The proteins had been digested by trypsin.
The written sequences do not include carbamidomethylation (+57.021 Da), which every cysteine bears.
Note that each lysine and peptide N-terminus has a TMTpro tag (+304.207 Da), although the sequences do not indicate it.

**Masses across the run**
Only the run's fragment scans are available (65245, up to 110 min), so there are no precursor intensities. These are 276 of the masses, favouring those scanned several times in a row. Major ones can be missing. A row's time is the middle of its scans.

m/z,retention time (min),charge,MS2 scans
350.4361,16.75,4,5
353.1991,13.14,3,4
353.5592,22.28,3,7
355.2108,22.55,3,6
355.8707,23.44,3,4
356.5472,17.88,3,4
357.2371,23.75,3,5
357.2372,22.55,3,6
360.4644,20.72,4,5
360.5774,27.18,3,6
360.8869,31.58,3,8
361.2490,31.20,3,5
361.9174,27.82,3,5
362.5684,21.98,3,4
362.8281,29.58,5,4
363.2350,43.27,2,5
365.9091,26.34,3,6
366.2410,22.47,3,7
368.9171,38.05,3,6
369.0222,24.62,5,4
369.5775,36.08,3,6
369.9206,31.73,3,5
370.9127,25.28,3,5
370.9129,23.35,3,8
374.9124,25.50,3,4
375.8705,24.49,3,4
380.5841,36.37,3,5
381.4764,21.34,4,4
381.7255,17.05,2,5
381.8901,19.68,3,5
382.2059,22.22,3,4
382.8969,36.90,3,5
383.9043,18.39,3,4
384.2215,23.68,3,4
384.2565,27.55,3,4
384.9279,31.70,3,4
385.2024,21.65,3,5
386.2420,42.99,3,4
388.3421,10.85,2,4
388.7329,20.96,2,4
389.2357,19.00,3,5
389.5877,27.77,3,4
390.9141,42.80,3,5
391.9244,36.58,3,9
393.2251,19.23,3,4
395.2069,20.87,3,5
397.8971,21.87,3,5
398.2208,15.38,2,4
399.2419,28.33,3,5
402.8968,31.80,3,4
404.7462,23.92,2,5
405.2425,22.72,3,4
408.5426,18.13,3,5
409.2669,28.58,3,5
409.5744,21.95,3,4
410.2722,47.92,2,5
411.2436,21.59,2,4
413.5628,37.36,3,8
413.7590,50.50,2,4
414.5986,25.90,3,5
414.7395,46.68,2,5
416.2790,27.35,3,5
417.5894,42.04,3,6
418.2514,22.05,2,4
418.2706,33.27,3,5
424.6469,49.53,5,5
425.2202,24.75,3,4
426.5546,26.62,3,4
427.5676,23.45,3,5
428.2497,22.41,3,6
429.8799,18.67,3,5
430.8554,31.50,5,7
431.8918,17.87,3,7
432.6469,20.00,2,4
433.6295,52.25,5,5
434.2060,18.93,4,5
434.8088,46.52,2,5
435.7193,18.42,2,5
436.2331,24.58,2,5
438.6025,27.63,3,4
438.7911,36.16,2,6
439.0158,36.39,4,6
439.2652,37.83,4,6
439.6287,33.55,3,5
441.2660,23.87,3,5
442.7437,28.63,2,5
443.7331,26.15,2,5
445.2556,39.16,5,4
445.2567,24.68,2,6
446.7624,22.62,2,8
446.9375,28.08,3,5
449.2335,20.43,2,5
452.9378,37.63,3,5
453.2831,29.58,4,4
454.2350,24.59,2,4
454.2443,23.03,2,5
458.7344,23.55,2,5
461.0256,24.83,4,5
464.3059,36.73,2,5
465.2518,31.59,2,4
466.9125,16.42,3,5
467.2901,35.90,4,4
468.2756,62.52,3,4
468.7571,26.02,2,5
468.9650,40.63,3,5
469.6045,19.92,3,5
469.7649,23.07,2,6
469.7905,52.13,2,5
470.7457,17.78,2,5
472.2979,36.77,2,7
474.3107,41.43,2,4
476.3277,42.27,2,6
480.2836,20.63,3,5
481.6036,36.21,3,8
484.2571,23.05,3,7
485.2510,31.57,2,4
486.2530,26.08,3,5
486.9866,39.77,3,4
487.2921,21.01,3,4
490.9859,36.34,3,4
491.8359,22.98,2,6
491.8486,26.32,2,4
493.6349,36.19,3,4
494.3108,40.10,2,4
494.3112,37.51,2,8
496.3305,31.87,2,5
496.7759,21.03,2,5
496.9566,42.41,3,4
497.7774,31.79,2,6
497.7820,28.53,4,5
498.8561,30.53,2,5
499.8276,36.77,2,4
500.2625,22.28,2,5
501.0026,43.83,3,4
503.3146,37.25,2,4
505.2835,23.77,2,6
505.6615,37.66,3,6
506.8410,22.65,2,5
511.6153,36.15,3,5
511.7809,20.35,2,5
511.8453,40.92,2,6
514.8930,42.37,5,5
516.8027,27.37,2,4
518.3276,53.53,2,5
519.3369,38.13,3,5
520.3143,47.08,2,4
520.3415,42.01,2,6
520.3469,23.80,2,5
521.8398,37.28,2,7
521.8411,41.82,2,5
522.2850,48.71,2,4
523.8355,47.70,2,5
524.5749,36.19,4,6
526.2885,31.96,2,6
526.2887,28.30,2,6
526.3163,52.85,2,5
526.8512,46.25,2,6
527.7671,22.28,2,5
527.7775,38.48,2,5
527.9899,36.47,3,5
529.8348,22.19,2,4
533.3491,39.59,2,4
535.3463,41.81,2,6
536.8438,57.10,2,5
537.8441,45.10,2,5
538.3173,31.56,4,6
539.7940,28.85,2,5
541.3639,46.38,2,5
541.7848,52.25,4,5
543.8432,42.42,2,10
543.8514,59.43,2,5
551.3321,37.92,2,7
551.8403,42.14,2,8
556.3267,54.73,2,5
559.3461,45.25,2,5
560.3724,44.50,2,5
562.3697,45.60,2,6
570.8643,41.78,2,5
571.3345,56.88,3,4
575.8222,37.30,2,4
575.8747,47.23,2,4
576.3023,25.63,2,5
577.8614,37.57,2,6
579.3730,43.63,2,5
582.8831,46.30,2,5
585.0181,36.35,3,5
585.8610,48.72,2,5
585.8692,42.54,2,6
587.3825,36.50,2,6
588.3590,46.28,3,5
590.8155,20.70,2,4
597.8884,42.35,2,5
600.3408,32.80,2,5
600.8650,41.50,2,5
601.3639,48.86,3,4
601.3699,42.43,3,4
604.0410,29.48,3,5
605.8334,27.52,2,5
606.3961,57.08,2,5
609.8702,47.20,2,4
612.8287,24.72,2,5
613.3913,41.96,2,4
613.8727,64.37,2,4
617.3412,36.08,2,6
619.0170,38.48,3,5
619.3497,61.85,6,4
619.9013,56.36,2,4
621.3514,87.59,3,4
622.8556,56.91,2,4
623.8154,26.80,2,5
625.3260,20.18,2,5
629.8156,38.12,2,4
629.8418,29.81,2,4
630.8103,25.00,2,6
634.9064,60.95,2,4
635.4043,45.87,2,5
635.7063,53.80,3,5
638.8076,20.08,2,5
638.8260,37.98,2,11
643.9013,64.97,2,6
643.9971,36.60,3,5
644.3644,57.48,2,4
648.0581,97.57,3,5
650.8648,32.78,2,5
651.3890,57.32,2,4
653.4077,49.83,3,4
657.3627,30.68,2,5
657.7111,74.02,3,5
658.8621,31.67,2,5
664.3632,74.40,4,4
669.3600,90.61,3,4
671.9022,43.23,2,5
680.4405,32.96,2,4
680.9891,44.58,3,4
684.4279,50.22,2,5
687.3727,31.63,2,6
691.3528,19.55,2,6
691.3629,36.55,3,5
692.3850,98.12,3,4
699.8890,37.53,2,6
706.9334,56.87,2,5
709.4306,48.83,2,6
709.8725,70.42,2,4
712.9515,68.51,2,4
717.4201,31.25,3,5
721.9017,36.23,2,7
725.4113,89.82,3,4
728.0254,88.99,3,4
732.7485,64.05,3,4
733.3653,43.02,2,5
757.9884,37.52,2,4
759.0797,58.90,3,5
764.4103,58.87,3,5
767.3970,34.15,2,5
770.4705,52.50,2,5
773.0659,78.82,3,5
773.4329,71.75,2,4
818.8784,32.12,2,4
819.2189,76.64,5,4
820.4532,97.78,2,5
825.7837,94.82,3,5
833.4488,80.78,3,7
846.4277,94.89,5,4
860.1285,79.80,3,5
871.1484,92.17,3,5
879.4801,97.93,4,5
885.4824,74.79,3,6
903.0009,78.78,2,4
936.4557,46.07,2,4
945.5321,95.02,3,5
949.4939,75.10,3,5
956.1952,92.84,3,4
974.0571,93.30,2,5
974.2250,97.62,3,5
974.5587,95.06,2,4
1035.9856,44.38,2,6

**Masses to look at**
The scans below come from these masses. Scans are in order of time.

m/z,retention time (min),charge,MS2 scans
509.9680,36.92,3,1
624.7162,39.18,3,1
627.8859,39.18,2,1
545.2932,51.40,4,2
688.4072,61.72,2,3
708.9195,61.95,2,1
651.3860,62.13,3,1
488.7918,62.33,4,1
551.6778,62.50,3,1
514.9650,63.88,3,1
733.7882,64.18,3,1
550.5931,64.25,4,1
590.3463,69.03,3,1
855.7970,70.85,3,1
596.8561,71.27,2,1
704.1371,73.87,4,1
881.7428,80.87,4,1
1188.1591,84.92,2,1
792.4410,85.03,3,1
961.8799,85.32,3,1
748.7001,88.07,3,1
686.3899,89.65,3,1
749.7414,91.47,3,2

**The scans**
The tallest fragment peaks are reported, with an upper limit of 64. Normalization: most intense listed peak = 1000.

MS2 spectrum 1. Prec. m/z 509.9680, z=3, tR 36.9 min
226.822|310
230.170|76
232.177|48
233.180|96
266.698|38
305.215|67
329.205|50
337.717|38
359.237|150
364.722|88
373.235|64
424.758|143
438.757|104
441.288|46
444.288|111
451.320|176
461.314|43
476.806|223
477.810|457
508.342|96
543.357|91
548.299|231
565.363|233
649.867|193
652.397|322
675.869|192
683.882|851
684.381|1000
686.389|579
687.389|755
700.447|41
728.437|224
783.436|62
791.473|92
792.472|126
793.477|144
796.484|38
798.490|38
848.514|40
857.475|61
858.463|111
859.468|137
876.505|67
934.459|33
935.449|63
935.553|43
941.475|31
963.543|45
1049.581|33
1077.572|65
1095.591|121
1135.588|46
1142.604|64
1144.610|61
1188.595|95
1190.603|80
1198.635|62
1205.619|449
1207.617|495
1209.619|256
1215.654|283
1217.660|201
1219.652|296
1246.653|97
Identified fragments:
305.215 → whole tag
329.205 → b3-NH3²⁺
337.717 → b3²⁺
364.722 → b4-NH3²⁺
373.235 → b4²⁺
438.757 → b5²⁺
451.320 → y1
461.314 → b1
508.342 → y2
543.357 → b2-NH3
565.363 → y3
652.397 → y4
728.437 → b4-NH3
783.436 → y5
848.514 → a5
876.505 → b5
963.543 → b6
1049.581 → y8-H2O
1077.572 → b8
Putative IDs: {"RVNAMSGGK": "99%"}

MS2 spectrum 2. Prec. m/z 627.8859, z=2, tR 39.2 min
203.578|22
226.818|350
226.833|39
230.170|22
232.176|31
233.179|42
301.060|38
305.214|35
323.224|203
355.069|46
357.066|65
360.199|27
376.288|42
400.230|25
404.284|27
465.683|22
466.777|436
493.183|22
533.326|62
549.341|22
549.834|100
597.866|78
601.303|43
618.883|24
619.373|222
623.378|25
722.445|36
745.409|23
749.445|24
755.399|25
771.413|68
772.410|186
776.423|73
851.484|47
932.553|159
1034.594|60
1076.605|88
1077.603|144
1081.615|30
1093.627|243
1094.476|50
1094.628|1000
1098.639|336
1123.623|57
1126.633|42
Identified fragments: none
Putative IDs: unidentified

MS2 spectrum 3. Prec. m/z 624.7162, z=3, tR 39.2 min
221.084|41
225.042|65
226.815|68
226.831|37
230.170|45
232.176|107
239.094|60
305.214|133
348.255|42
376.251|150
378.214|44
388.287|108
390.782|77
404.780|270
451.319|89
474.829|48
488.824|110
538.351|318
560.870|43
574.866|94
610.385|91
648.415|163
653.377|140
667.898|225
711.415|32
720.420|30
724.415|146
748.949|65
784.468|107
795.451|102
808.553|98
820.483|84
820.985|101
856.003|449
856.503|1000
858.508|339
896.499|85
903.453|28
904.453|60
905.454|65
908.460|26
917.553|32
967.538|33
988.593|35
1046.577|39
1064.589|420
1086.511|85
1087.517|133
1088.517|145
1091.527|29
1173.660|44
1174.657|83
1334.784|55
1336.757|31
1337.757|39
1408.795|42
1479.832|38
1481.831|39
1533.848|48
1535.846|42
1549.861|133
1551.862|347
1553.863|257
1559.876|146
Identified fragments:
305.214 → whole tag
348.255 → a1
376.251 → b1
404.780 → b2²⁺
451.319 → y1
488.824 → b4²⁺
538.351 → y2
574.866 → b6²⁺
610.385 → b7²⁺
653.377 → y3
667.898 → b8²⁺
711.415 → b9²⁺
724.415 → y4
748.949 → y9²⁺
795.451 → y5
808.553 → b2
896.499 → y6
967.538 → y7
1046.577 → y8-H2O
1064.589 → y8
1334.784 → b8
Putative IDs: {"AKPATAADSK": "99%"}

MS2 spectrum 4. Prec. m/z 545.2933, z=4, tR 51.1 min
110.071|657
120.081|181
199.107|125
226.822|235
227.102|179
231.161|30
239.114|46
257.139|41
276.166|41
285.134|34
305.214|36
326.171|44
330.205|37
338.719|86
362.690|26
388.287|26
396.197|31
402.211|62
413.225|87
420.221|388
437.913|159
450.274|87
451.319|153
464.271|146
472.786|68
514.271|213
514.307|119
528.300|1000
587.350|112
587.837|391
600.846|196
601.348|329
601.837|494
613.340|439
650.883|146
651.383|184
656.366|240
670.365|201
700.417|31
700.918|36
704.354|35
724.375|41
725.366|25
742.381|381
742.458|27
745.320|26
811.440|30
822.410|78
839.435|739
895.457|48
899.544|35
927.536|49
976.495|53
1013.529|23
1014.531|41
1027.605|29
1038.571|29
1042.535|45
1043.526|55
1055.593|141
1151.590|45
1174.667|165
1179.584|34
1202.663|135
Identified fragments:
110.071 → imm. H
120.081 → imm. F
199.107 → internal-PE-CO
227.102 → internal-PE
231.161 → b1²⁺
239.114 → internal-TH
257.139 → internal-FH-CO
276.166 → y2
285.134 → internal-FH
305.214 → whole tag
326.171 → y8³⁺
362.690 → y6-H2O²⁺
396.197 → y3-NH3
413.225 → y3
420.221 → y7²⁺
464.271 → b5²⁺
514.271 → y4
528.300 → b6²⁺
601.837 → b7²⁺
613.340 → y5
670.365 → b8²⁺
704.354 → y12²⁺
724.375 → y6-H2O
742.381 → y6
811.440 → b4-NH3
822.410 → y7-NH3
839.435 → y7
899.544 → a5
927.536 → b5
976.495 → y8
1027.605 → a6
1038.571 → b6-NH3
1055.593 → b6
1174.667 → a7
1202.663 → b7
Putative IDs: {"RFYGVQFHPEVTHTR": "99%"}

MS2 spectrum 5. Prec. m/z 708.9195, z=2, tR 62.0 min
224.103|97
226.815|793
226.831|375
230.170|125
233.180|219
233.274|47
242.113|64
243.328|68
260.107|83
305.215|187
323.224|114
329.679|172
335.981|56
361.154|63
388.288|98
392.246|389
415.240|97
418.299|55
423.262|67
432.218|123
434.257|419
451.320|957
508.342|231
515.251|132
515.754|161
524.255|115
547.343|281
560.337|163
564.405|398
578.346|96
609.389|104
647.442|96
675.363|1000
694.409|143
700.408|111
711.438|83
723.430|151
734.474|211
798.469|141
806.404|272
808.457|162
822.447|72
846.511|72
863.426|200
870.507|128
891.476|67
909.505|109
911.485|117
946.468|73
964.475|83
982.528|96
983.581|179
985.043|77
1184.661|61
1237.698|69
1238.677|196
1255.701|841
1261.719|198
Identified fragments:
305.215 → whole tag
434.257 → b1
451.320 → y1
508.342 → y2
547.343 → b2
609.389 → y3
694.409 → b3
700.408 → prec-NH3²⁺
723.430 → y4
808.457 → b4
870.507 → y5
891.476 → b5-H2O
909.505 → b5
983.581 → y6
Putative IDs: {"ELFNTGK": "99%"}
Probably co-isolated: SPADMGTTMQSM[Oxidation]LK/3 at m/z 708.03, with b3 560.337, y2 564.405, b4 675.363, y3 711.438, y4 798.469, b5 806.404, b6 863.426, b7 964.475

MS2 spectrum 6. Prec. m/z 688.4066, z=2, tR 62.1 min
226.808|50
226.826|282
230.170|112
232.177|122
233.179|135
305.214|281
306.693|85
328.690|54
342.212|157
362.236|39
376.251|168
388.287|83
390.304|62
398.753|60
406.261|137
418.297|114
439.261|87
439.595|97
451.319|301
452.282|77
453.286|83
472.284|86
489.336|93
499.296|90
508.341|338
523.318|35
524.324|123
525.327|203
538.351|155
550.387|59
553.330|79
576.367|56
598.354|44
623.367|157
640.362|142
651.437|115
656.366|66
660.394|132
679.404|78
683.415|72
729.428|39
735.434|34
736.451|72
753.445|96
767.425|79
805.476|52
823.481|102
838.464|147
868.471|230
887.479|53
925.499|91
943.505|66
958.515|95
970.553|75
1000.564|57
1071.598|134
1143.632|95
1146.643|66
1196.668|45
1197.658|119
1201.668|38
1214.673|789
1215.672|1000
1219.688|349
Identified fragments:
305.214 → whole tag
406.261 → b1
451.319 → y1
508.341 → y2
553.330 → b2
623.367 → y3
640.362 → b3
679.404 → prec-H2O²⁺
735.434 → b4-H2O
736.451 → y4
753.445 → b4
805.476 → y5-H2O
823.481 → y5
868.471 → b5
925.499 → b6
970.553 → y6
Putative IDs: {"TFSIDGK": "99%"}

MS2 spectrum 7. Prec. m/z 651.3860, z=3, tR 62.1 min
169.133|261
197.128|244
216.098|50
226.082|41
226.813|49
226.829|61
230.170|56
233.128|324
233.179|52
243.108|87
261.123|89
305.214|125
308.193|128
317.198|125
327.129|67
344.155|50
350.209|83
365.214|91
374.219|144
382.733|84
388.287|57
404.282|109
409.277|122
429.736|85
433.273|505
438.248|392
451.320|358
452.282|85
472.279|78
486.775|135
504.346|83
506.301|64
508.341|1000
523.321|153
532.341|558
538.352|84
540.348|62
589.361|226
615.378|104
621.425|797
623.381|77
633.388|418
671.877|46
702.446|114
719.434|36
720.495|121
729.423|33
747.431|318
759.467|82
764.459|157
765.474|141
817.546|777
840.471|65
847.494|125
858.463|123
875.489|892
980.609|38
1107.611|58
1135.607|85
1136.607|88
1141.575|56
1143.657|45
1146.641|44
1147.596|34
Identified fragments:
169.133 → internal-PV-CO
197.128 → internal-PV
216.098 → internal-TN
233.128 → internal-PY-CO
243.108 → internal-NQ
261.123 → internal-PY
305.214 → whole tag
344.155 → internal-TNQ
409.277 → y5²⁺
433.273 → b1
451.320 → y1
504.346 → a2
508.341 → y2
532.341 → b2
615.378 → b3-H2O
621.425 → y3
633.388 → b3
719.434 → a4
720.495 → y4
729.423 → b4-H2O
747.431 → b4
817.546 → y5
847.494 → a5
858.463 → b5-NH3
875.489 → b5
980.609 → y6
1107.611 → a7
1135.607 → b7
1136.607 → b7 isotope
Putative IDs: {"QVTNQPYPVIGK": "99%"}

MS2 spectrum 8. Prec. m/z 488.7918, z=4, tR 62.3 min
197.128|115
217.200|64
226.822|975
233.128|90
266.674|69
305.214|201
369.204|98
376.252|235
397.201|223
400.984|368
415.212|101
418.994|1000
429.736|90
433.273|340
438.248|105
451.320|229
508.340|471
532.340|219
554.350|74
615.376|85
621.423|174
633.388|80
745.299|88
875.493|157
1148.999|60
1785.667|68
The same neutral mass as scan 7, in a different charge state and at about the same time. Shared peaks include that scan's b1, b2, b3, b5, y1, y2 and y3.
Identified fragments:
305.214 → whole tag
433.273 → b1
451.320 → y1
508.340 → y2
532.340 → b2
615.376 → b3-H2O
621.423 → y3
633.388 → b3
875.493 → b5
Putative IDs: {"QVTNQPYPVIGK": "99%"}

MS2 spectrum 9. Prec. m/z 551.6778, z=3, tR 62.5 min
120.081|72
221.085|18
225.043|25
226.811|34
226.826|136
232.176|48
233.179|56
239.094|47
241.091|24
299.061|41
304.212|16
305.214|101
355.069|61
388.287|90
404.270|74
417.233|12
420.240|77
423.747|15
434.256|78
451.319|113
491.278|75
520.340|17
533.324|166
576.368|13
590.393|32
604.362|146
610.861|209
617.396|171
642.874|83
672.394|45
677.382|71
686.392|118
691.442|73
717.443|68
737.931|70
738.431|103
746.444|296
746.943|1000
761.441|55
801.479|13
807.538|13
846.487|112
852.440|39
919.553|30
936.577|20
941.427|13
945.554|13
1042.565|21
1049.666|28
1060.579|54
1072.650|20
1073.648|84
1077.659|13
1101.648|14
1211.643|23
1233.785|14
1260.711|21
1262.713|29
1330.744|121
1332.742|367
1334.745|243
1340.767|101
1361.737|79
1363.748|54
Identified fragments:
304.212 → y2²⁺
305.214 → whole tag
404.270 → y4²⁺
420.240 → b1
451.319 → y1
491.278 → b2
576.368 → a3
590.393 → y2-NH3
604.362 → b3
617.396 → y8²⁺
691.442 → y3-NH3
717.443 → b4
807.538 → y4
846.487 → b5
919.553 → y5-NH3
936.577 → y5
945.554 → b6
1049.666 → y6
1233.785 → y8
Putative IDs: {"DALLEVTRK": "99%"}

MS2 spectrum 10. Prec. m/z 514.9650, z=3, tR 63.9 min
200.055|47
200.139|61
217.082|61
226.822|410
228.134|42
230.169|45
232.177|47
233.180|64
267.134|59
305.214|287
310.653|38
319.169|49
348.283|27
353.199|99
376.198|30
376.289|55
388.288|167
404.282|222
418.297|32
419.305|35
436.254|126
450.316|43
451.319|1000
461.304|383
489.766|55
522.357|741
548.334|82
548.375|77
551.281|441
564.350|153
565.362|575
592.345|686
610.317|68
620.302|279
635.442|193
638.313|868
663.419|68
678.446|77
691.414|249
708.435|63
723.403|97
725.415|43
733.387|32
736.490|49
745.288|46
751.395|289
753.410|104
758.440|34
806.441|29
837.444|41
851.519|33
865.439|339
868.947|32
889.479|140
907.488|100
Identified fragments:
200.139 → internal-LN-CO
228.134 → internal-LN
305.214 → whole tag
436.254 → b1
451.319 → y1
548.334 → y2-NH3
551.281 → b2
565.362 → y2
610.317 → a3
620.302 → b3-H2O
638.313 → b3
678.446 → y3
723.403 → a4
733.387 → b4-H2O
751.395 → b4
837.444 → a5
865.439 → b5
Putative IDs: {"MDSLNLNK": "99%"}

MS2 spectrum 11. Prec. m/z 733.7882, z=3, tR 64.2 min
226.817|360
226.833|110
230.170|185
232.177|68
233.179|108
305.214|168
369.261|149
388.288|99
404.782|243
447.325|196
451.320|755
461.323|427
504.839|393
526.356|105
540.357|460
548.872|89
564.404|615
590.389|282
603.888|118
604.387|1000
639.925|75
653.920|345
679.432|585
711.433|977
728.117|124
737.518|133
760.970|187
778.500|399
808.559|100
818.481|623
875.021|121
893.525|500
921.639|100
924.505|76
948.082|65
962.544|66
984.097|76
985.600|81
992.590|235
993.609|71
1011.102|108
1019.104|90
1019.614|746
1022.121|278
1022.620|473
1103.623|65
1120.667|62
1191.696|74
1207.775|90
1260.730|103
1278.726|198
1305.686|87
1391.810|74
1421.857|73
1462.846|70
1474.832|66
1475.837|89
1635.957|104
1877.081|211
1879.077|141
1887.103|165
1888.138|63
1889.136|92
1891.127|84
Identified fragments:
305.214 → whole tag
369.261 → b1²⁺
404.782 → b2²⁺
451.320 → y1
461.323 → b3²⁺
504.839 → b4²⁺
540.357 → b5²⁺
564.404 → y2
604.387 → b6²⁺
653.920 → b7²⁺
679.432 → y3
711.433 → b8²⁺
728.117 → prec-NH3³⁺
737.518 → b1
760.970 → b9²⁺
778.500 → y4
808.559 → b2
818.481 → b10²⁺
875.021 → b11²⁺
893.525 → y5
921.639 → b3
992.590 → y6
1103.623 → y7-NH3
1191.696 → y8
1207.775 → b6
1278.726 → y9
1391.810 → y10
1421.857 → b8
1462.846 → y11
1635.957 → b10
Putative IDs: {"KAISAQVDVDIK": "99%"}

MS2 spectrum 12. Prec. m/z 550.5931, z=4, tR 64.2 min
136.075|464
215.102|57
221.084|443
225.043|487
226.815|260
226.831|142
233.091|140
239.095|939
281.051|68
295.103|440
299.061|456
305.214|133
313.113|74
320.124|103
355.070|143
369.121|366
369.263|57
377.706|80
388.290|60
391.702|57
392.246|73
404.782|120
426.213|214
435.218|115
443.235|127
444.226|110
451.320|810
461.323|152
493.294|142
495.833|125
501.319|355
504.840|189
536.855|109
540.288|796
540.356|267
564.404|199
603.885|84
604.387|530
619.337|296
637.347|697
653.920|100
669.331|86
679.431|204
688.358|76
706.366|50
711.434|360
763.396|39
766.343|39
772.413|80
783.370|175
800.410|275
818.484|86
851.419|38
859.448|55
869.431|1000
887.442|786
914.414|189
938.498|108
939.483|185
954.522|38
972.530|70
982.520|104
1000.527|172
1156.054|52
The same neutral mass as scan 11, in a different charge state and at about the same time. The peaks in common include scan 11's b5²⁺, b6²⁺, b7²⁺, b8²⁺, b10²⁺, y1, y2 and y3.
Identified fragments:
305.214 → whole tag
369.263 → b1²⁺
404.782 → b2²⁺
451.320 → y1
461.323 → b3²⁺
495.833 → b4-H2O²⁺
504.840 → b4²⁺
540.356 → b5²⁺
564.404 → y2
604.387 → b6²⁺
653.920 → b7²⁺
679.431 → y3
711.434 → b8²⁺
818.484 → b10²⁺
Putative IDs: {"KAISAQVDVDIK": "99%"}

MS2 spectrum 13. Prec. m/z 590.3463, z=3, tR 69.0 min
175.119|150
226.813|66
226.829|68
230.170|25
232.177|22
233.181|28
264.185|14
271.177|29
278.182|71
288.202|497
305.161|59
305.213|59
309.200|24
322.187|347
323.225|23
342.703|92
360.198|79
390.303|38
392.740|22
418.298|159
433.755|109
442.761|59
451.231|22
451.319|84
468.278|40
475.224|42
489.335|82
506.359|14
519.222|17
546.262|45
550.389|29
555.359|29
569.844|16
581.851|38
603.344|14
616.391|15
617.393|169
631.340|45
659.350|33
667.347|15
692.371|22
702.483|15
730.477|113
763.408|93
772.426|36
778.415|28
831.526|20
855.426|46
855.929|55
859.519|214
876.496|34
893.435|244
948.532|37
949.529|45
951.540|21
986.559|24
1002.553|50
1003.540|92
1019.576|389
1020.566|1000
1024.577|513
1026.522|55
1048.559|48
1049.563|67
Identified fragments:
175.119 → y1
278.182 → b2²⁺
305.213 → whole tag
342.703 → b3²⁺
360.198 → y3
390.303 → a1
418.298 → b1
433.755 → b5-H2O²⁺
442.761 → b5²⁺
475.224 → y4
546.262 → y5
555.359 → b2
659.350 → y6
772.426 → y7
986.559 → y9
Putative IDs: {"IHEVTLILAN[Deamidated]GQR": "98%"}

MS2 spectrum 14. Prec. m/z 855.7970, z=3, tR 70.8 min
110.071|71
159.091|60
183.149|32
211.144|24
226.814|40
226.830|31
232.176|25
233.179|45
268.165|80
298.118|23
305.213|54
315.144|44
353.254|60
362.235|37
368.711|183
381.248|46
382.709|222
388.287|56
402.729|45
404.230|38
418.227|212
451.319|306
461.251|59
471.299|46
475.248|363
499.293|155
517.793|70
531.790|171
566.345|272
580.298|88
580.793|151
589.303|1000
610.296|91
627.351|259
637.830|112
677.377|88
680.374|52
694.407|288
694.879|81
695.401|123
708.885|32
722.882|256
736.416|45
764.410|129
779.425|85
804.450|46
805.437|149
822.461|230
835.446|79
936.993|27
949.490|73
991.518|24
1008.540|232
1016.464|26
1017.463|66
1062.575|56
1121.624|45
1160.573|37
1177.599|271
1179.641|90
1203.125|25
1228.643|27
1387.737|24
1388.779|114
Identified fragments:
110.071 → imm. H
159.091 → imm. W
183.149 → internal-PL-CO
211.144 → internal-PL
268.165 → internal-PLG
305.213 → whole tag
315.144 → internal-WQ
362.235 → b1
381.248 → internal-PLGL
382.709 → b4²⁺
402.729 → y4-H2O²⁺
418.227 → b5²⁺
451.319 → y1
471.299 → a2
475.248 → b6²⁺
499.293 → b2
531.790 → b7²⁺
566.345 → y2
580.298 → b8-H2O²⁺
580.793 → b8-NH3²⁺
589.303 → b8²⁺
627.351 → b3
637.830 → b9²⁺
677.377 → y3-NH3
694.407 → y3
722.882 → b11²⁺
736.416 → a4
764.410 → b4
779.425 → b12²⁺
804.450 → y4-H2O
805.437 → y4-NH3
822.461 → y4
835.446 → b5
949.490 → b6
991.518 → y5-NH3
1008.540 → y5
1062.575 → b7
1121.624 → y6
1160.573 → b8-NH3
1177.599 → b8
1387.737 → b10
1388.779 → y9
Putative IDs: {"GHQHANLDPLGLWQQDK": "99%"}

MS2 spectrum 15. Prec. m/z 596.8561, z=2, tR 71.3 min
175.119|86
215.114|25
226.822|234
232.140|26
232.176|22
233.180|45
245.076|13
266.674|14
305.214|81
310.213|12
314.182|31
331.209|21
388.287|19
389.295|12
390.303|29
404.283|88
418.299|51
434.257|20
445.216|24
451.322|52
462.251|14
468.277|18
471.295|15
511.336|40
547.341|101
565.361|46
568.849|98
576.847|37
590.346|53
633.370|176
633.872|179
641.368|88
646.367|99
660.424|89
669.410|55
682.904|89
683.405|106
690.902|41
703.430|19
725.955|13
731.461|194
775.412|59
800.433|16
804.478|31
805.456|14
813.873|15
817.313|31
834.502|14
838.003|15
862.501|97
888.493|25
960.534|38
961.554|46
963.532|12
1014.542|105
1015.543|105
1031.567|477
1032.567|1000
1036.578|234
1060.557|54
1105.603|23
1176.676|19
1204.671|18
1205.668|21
Identified fragments:
175.119 → y1
215.114 → y2-NH3
232.140 → y2
305.214 → whole tag
314.182 → y3-NH3
331.209 → y3
390.303 → a1
418.299 → b1
462.251 → y4
547.341 → b2
646.367 → y6
660.424 → b3
731.461 → b4
775.412 → y7
834.502 → a5
862.501 → b5
Putative IDs: {"LELAMVGR": "99%"}

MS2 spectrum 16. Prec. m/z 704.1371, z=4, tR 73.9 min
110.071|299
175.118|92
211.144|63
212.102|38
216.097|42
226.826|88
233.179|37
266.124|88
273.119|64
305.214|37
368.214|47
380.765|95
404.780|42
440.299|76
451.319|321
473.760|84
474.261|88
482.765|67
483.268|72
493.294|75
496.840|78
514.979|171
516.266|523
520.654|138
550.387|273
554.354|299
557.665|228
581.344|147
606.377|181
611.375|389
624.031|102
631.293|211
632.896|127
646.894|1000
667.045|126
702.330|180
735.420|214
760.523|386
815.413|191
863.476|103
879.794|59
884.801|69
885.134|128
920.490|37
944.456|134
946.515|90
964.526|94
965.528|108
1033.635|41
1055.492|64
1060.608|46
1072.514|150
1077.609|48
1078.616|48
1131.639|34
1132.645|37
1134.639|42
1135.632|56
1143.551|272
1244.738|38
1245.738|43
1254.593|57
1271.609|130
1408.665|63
Identified fragments:
110.071 → imm. H
175.118 → y1
266.124 → internal-HQ
305.214 → whole tag
404.780 → b2²⁺
440.299 → b3²⁺
496.840 → b4²⁺
514.979 → b9³⁺
516.266 → y4
554.354 → b5²⁺
557.665 → b10³⁺
581.344 → b11³⁺
611.375 → b6²⁺
624.031 → b12³⁺
631.293 → y5
646.894 → b7²⁺
667.045 → b13³⁺
702.330 → y6
815.413 → y7
944.456 → y8
1055.492 → y9-NH3
1072.514 → y9
1143.551 → y10
1254.593 → y11-NH3
1271.609 → y11
1408.665 → y12
Putative IDs: {"KAAIDNAIHQAQELAN[Deamidated]GFHR": "99%"}

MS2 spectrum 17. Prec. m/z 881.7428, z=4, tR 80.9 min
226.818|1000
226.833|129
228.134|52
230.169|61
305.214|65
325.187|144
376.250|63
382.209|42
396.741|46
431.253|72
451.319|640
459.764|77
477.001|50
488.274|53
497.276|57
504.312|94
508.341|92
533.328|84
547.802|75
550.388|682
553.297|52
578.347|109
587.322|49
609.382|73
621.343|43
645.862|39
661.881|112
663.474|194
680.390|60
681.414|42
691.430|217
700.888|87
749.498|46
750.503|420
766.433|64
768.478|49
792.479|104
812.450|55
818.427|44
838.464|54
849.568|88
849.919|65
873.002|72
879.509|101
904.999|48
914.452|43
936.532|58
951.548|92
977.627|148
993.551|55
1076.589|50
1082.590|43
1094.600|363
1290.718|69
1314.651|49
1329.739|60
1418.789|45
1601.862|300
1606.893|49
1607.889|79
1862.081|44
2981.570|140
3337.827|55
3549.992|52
Identified fragments:
228.134 → internal-VQ
305.214 → whole tag
325.187 → internal-PVQ
376.250 → b1
451.319 → y1
550.388 → y2
553.297 → internal-PVQID
578.347 → b3
663.474 → y3
691.430 → b4
750.503 → y4
792.479 → b5
849.568 → y5
879.509 → b6
936.532 → b7
977.627 → y7
993.551 → b8
1076.589 → b9-H2O
1094.600 → b9
1290.718 → b11
1418.789 → b12
Putative IDs: {"ATTITSGGTPVQIDNTAGSATANLGAVSLVK": "99%"}

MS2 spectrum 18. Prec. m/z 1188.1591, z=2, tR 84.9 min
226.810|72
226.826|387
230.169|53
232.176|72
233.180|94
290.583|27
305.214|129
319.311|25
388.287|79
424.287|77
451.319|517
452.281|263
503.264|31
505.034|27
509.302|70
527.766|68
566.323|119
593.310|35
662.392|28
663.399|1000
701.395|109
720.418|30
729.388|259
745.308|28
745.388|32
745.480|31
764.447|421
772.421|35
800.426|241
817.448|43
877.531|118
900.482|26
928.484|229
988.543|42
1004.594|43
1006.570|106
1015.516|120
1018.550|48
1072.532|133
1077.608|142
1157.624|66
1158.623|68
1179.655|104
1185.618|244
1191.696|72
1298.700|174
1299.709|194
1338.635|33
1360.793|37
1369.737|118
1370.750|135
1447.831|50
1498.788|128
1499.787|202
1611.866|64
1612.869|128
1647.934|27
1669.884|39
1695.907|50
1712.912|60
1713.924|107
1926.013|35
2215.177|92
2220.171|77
Identified fragments:
305.214 → whole tag
424.287 → a1
451.319 → y1
452.281 → b1
509.302 → b2
566.323 → b3
663.399 → y3
701.395 → a4
729.388 → b4
764.447 → y4
800.426 → b5
877.531 → y5
900.482 → a6
928.484 → b6
1006.570 → y6
1015.516 → b7
1072.532 → b8
1077.608 → y7
1157.624 → a9
1158.623 → a9 isotope
1179.655 → prec-NH3²⁺
1185.618 → b9
1298.700 → b10
1299.709 → b10 isotope
1360.793 → y10
1369.737 → b11
1370.750 → b11 isotope
1447.831 → y11
1498.788 → b12
1499.787 → b12 isotope
1611.866 → b13
1695.907 → b14-NH3
1712.912 → b14
1713.924 → b14 isotope
Putative IDs: {"FGGYAQSGLLAEITPDK": "99%"}

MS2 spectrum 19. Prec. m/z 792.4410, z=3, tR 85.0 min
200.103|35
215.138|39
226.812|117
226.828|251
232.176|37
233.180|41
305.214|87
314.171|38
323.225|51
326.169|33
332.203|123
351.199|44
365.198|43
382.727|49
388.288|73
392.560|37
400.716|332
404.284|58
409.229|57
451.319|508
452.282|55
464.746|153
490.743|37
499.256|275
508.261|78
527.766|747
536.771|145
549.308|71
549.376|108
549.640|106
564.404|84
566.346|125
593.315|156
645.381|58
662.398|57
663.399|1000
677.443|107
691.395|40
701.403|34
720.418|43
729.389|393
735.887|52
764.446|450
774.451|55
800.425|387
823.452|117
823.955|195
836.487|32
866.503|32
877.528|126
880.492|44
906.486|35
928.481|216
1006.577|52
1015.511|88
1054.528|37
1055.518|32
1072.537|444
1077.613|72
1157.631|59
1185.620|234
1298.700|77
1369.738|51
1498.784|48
Same neutral mass as scan 18, at another charge and at about the same time. Shared peaks include scan 18's b11, b12, y1, y3, y4, y5, y6 and y7.
Identified fragments:
200.103 → internal-AQ
215.138 → internal-IT
305.214 → whole tag
314.171 → internal-LAE
332.203 → y3²⁺
382.727 → y4²⁺
451.319 → y1
452.282 → b1
566.346 → y2
645.381 → y3-H2O
663.399 → y3
729.389 → b4
764.446 → y4
800.425 → b5
877.528 → y5
928.481 → b6
1006.577 → y6
1015.511 → b7
1054.528 → b8-H2O
1055.518 → b8-NH3
1072.537 → b8
1077.613 → y7
1157.631 → a9
1185.620 → b9
1298.700 → b10
1369.738 → b11
1498.784 → b12
Putative IDs: {"FGGYAQSGLLAEITPDK": "99%"}

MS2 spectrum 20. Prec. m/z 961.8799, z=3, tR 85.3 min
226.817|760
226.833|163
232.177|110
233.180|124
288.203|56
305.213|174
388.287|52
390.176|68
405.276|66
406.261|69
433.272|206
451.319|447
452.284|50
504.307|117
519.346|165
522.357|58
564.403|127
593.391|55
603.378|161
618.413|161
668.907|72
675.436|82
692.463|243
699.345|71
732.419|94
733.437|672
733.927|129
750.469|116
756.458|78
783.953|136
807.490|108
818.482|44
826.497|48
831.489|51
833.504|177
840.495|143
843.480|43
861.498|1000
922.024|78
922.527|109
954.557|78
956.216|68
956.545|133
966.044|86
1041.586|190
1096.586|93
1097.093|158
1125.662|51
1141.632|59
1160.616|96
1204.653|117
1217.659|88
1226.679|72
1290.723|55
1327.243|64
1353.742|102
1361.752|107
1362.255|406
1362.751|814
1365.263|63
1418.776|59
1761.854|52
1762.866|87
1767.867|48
Identified fragments:
305.213 → whole tag
405.276 → a1
433.272 → b1
451.319 → y1
504.307 → b2
564.403 → y2
603.378 → b3
668.907 → b7²⁺
675.436 → y3-NH3
692.463 → y3
732.419 → b4
733.437 → b8²⁺
783.953 → b9²⁺
807.490 → y4
831.489 → b10-H2O²⁺
840.495 → b10²⁺
922.024 → b11²⁺
922.527 → b11²⁺ isotope
954.557 → y5
956.545 → b12-H2O²⁺
1041.586 → y6
1096.586 → b14²⁺
1097.093 → b14²⁺ isotope
1160.616 → b15²⁺
1204.653 → y7
1217.659 → y16-NH3²⁺
1418.776 → y9
Putative IDs: {"QAVETAKETLYSFDQLK": "99%"}

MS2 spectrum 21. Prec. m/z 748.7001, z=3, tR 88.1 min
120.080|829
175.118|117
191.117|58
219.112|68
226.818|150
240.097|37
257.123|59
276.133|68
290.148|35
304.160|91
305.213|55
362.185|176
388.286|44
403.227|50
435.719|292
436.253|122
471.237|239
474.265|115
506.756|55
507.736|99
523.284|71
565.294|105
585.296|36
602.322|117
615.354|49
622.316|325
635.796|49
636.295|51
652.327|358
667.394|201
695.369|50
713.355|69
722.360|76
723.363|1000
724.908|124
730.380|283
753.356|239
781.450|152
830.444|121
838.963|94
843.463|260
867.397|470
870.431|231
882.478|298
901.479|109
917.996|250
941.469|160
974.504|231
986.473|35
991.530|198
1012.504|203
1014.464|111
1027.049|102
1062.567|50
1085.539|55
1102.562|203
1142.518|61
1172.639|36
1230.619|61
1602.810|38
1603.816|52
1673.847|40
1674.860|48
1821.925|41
Identified fragments:
120.080 → imm. F
175.118 → y1
257.123 → internal-QQ
276.133 → internal-FQ
304.160 → y2
305.213 → whole tag
403.227 → y3
436.253 → b1
474.265 → y4
565.294 → b2
585.296 → y5-NH3
602.322 → y5
622.316 → b3
713.355 → y6-NH3
730.380 → y6
753.356 → b4
843.463 → y7
867.397 → b5
974.504 → y8
986.473 → a6
1014.464 → b6
1085.539 → y9-NH3
1102.562 → y9
1142.518 → b7
1230.619 → y10
Putative IDs: {"MEGMNFQQMIQQAVER": "99%"}
Probably co-isolated: SMEAFAAFASDLDKASQQQLAR/4 at m/z 749.15, with b2 523.284, y5 615.354, b3 652.327, b4 723.363, y7 830.444, b5 870.431, y8 901.479, b6 941.469, b7 1012.504

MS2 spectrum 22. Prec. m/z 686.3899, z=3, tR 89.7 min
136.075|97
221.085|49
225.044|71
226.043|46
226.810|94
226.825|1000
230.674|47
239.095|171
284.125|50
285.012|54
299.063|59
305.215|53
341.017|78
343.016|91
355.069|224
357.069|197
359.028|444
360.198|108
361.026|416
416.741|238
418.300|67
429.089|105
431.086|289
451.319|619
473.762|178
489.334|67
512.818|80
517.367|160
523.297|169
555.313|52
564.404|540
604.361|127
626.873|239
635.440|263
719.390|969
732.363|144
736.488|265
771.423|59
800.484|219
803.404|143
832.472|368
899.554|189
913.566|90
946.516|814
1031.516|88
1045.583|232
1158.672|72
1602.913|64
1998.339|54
Identified fragments: none
Putative IDs: unidentified
Some peaks fit a peptide that may have been co-isolated: LADDINVLYTAIK/3 at m/z 686.41, with y1 451.319, b2 489.334, y2 564.404, b3 604.361, y3 635.440, b4 719.390, y4 736.488, b5 832.472, y5 899.554, b6 946.516, b7 1045.583, b8 1158.672

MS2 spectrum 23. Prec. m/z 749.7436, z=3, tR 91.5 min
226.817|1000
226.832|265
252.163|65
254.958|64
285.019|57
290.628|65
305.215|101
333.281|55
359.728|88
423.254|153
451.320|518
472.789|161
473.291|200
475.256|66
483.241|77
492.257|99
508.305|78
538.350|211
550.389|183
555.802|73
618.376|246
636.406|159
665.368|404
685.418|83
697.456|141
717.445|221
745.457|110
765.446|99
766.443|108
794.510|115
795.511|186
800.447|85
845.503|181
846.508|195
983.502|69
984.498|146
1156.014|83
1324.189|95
Identified fragments:
305.215 → whole tag
451.320 → y1
538.350 → y2
618.376 → b3
685.418 → y3
717.445 → b4
800.447 → y4
845.503 → b5
846.508 → b5 isotope
Putative IDs: {"ELAVQVAEAMTDFSK": "99%"}

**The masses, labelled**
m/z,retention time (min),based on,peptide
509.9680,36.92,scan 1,RVNAMSGGK
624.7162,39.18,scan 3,AKPATAADSK
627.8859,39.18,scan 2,unknown
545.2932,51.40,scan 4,RFYGVQFHPEVTHTR
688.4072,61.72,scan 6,TFSIDGK
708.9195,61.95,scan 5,ELFNTGK
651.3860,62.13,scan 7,QVTNQPYPVIGK
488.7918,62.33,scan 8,QVTNQPYPVIGK
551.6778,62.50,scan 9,DALLEVTRK
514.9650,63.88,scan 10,MDSLNLNK
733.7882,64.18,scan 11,KAISAQVDVDIK
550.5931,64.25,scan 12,KAISAQVDVDIK
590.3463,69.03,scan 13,IHEVTLILAN[Deamidated]GQR
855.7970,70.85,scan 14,GHQHANLDPLGLWQQDK
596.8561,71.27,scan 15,LELAMVGR
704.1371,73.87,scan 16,KAAIDNAIHQAQELAN[Deamidated]GFHR
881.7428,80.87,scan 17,ATTITSGGTPVQIDNTAGSATANLGAVSLVK
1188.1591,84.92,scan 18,FGGYAQSGLLAEITPDK
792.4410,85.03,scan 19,FGGYAQSGLLAEITPDK
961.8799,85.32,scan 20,QAVETAKETLYSFDQLK
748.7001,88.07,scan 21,MEGMNFQQMIQQAVER
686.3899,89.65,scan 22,unknown
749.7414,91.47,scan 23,ELAVQVAEAMTDFSK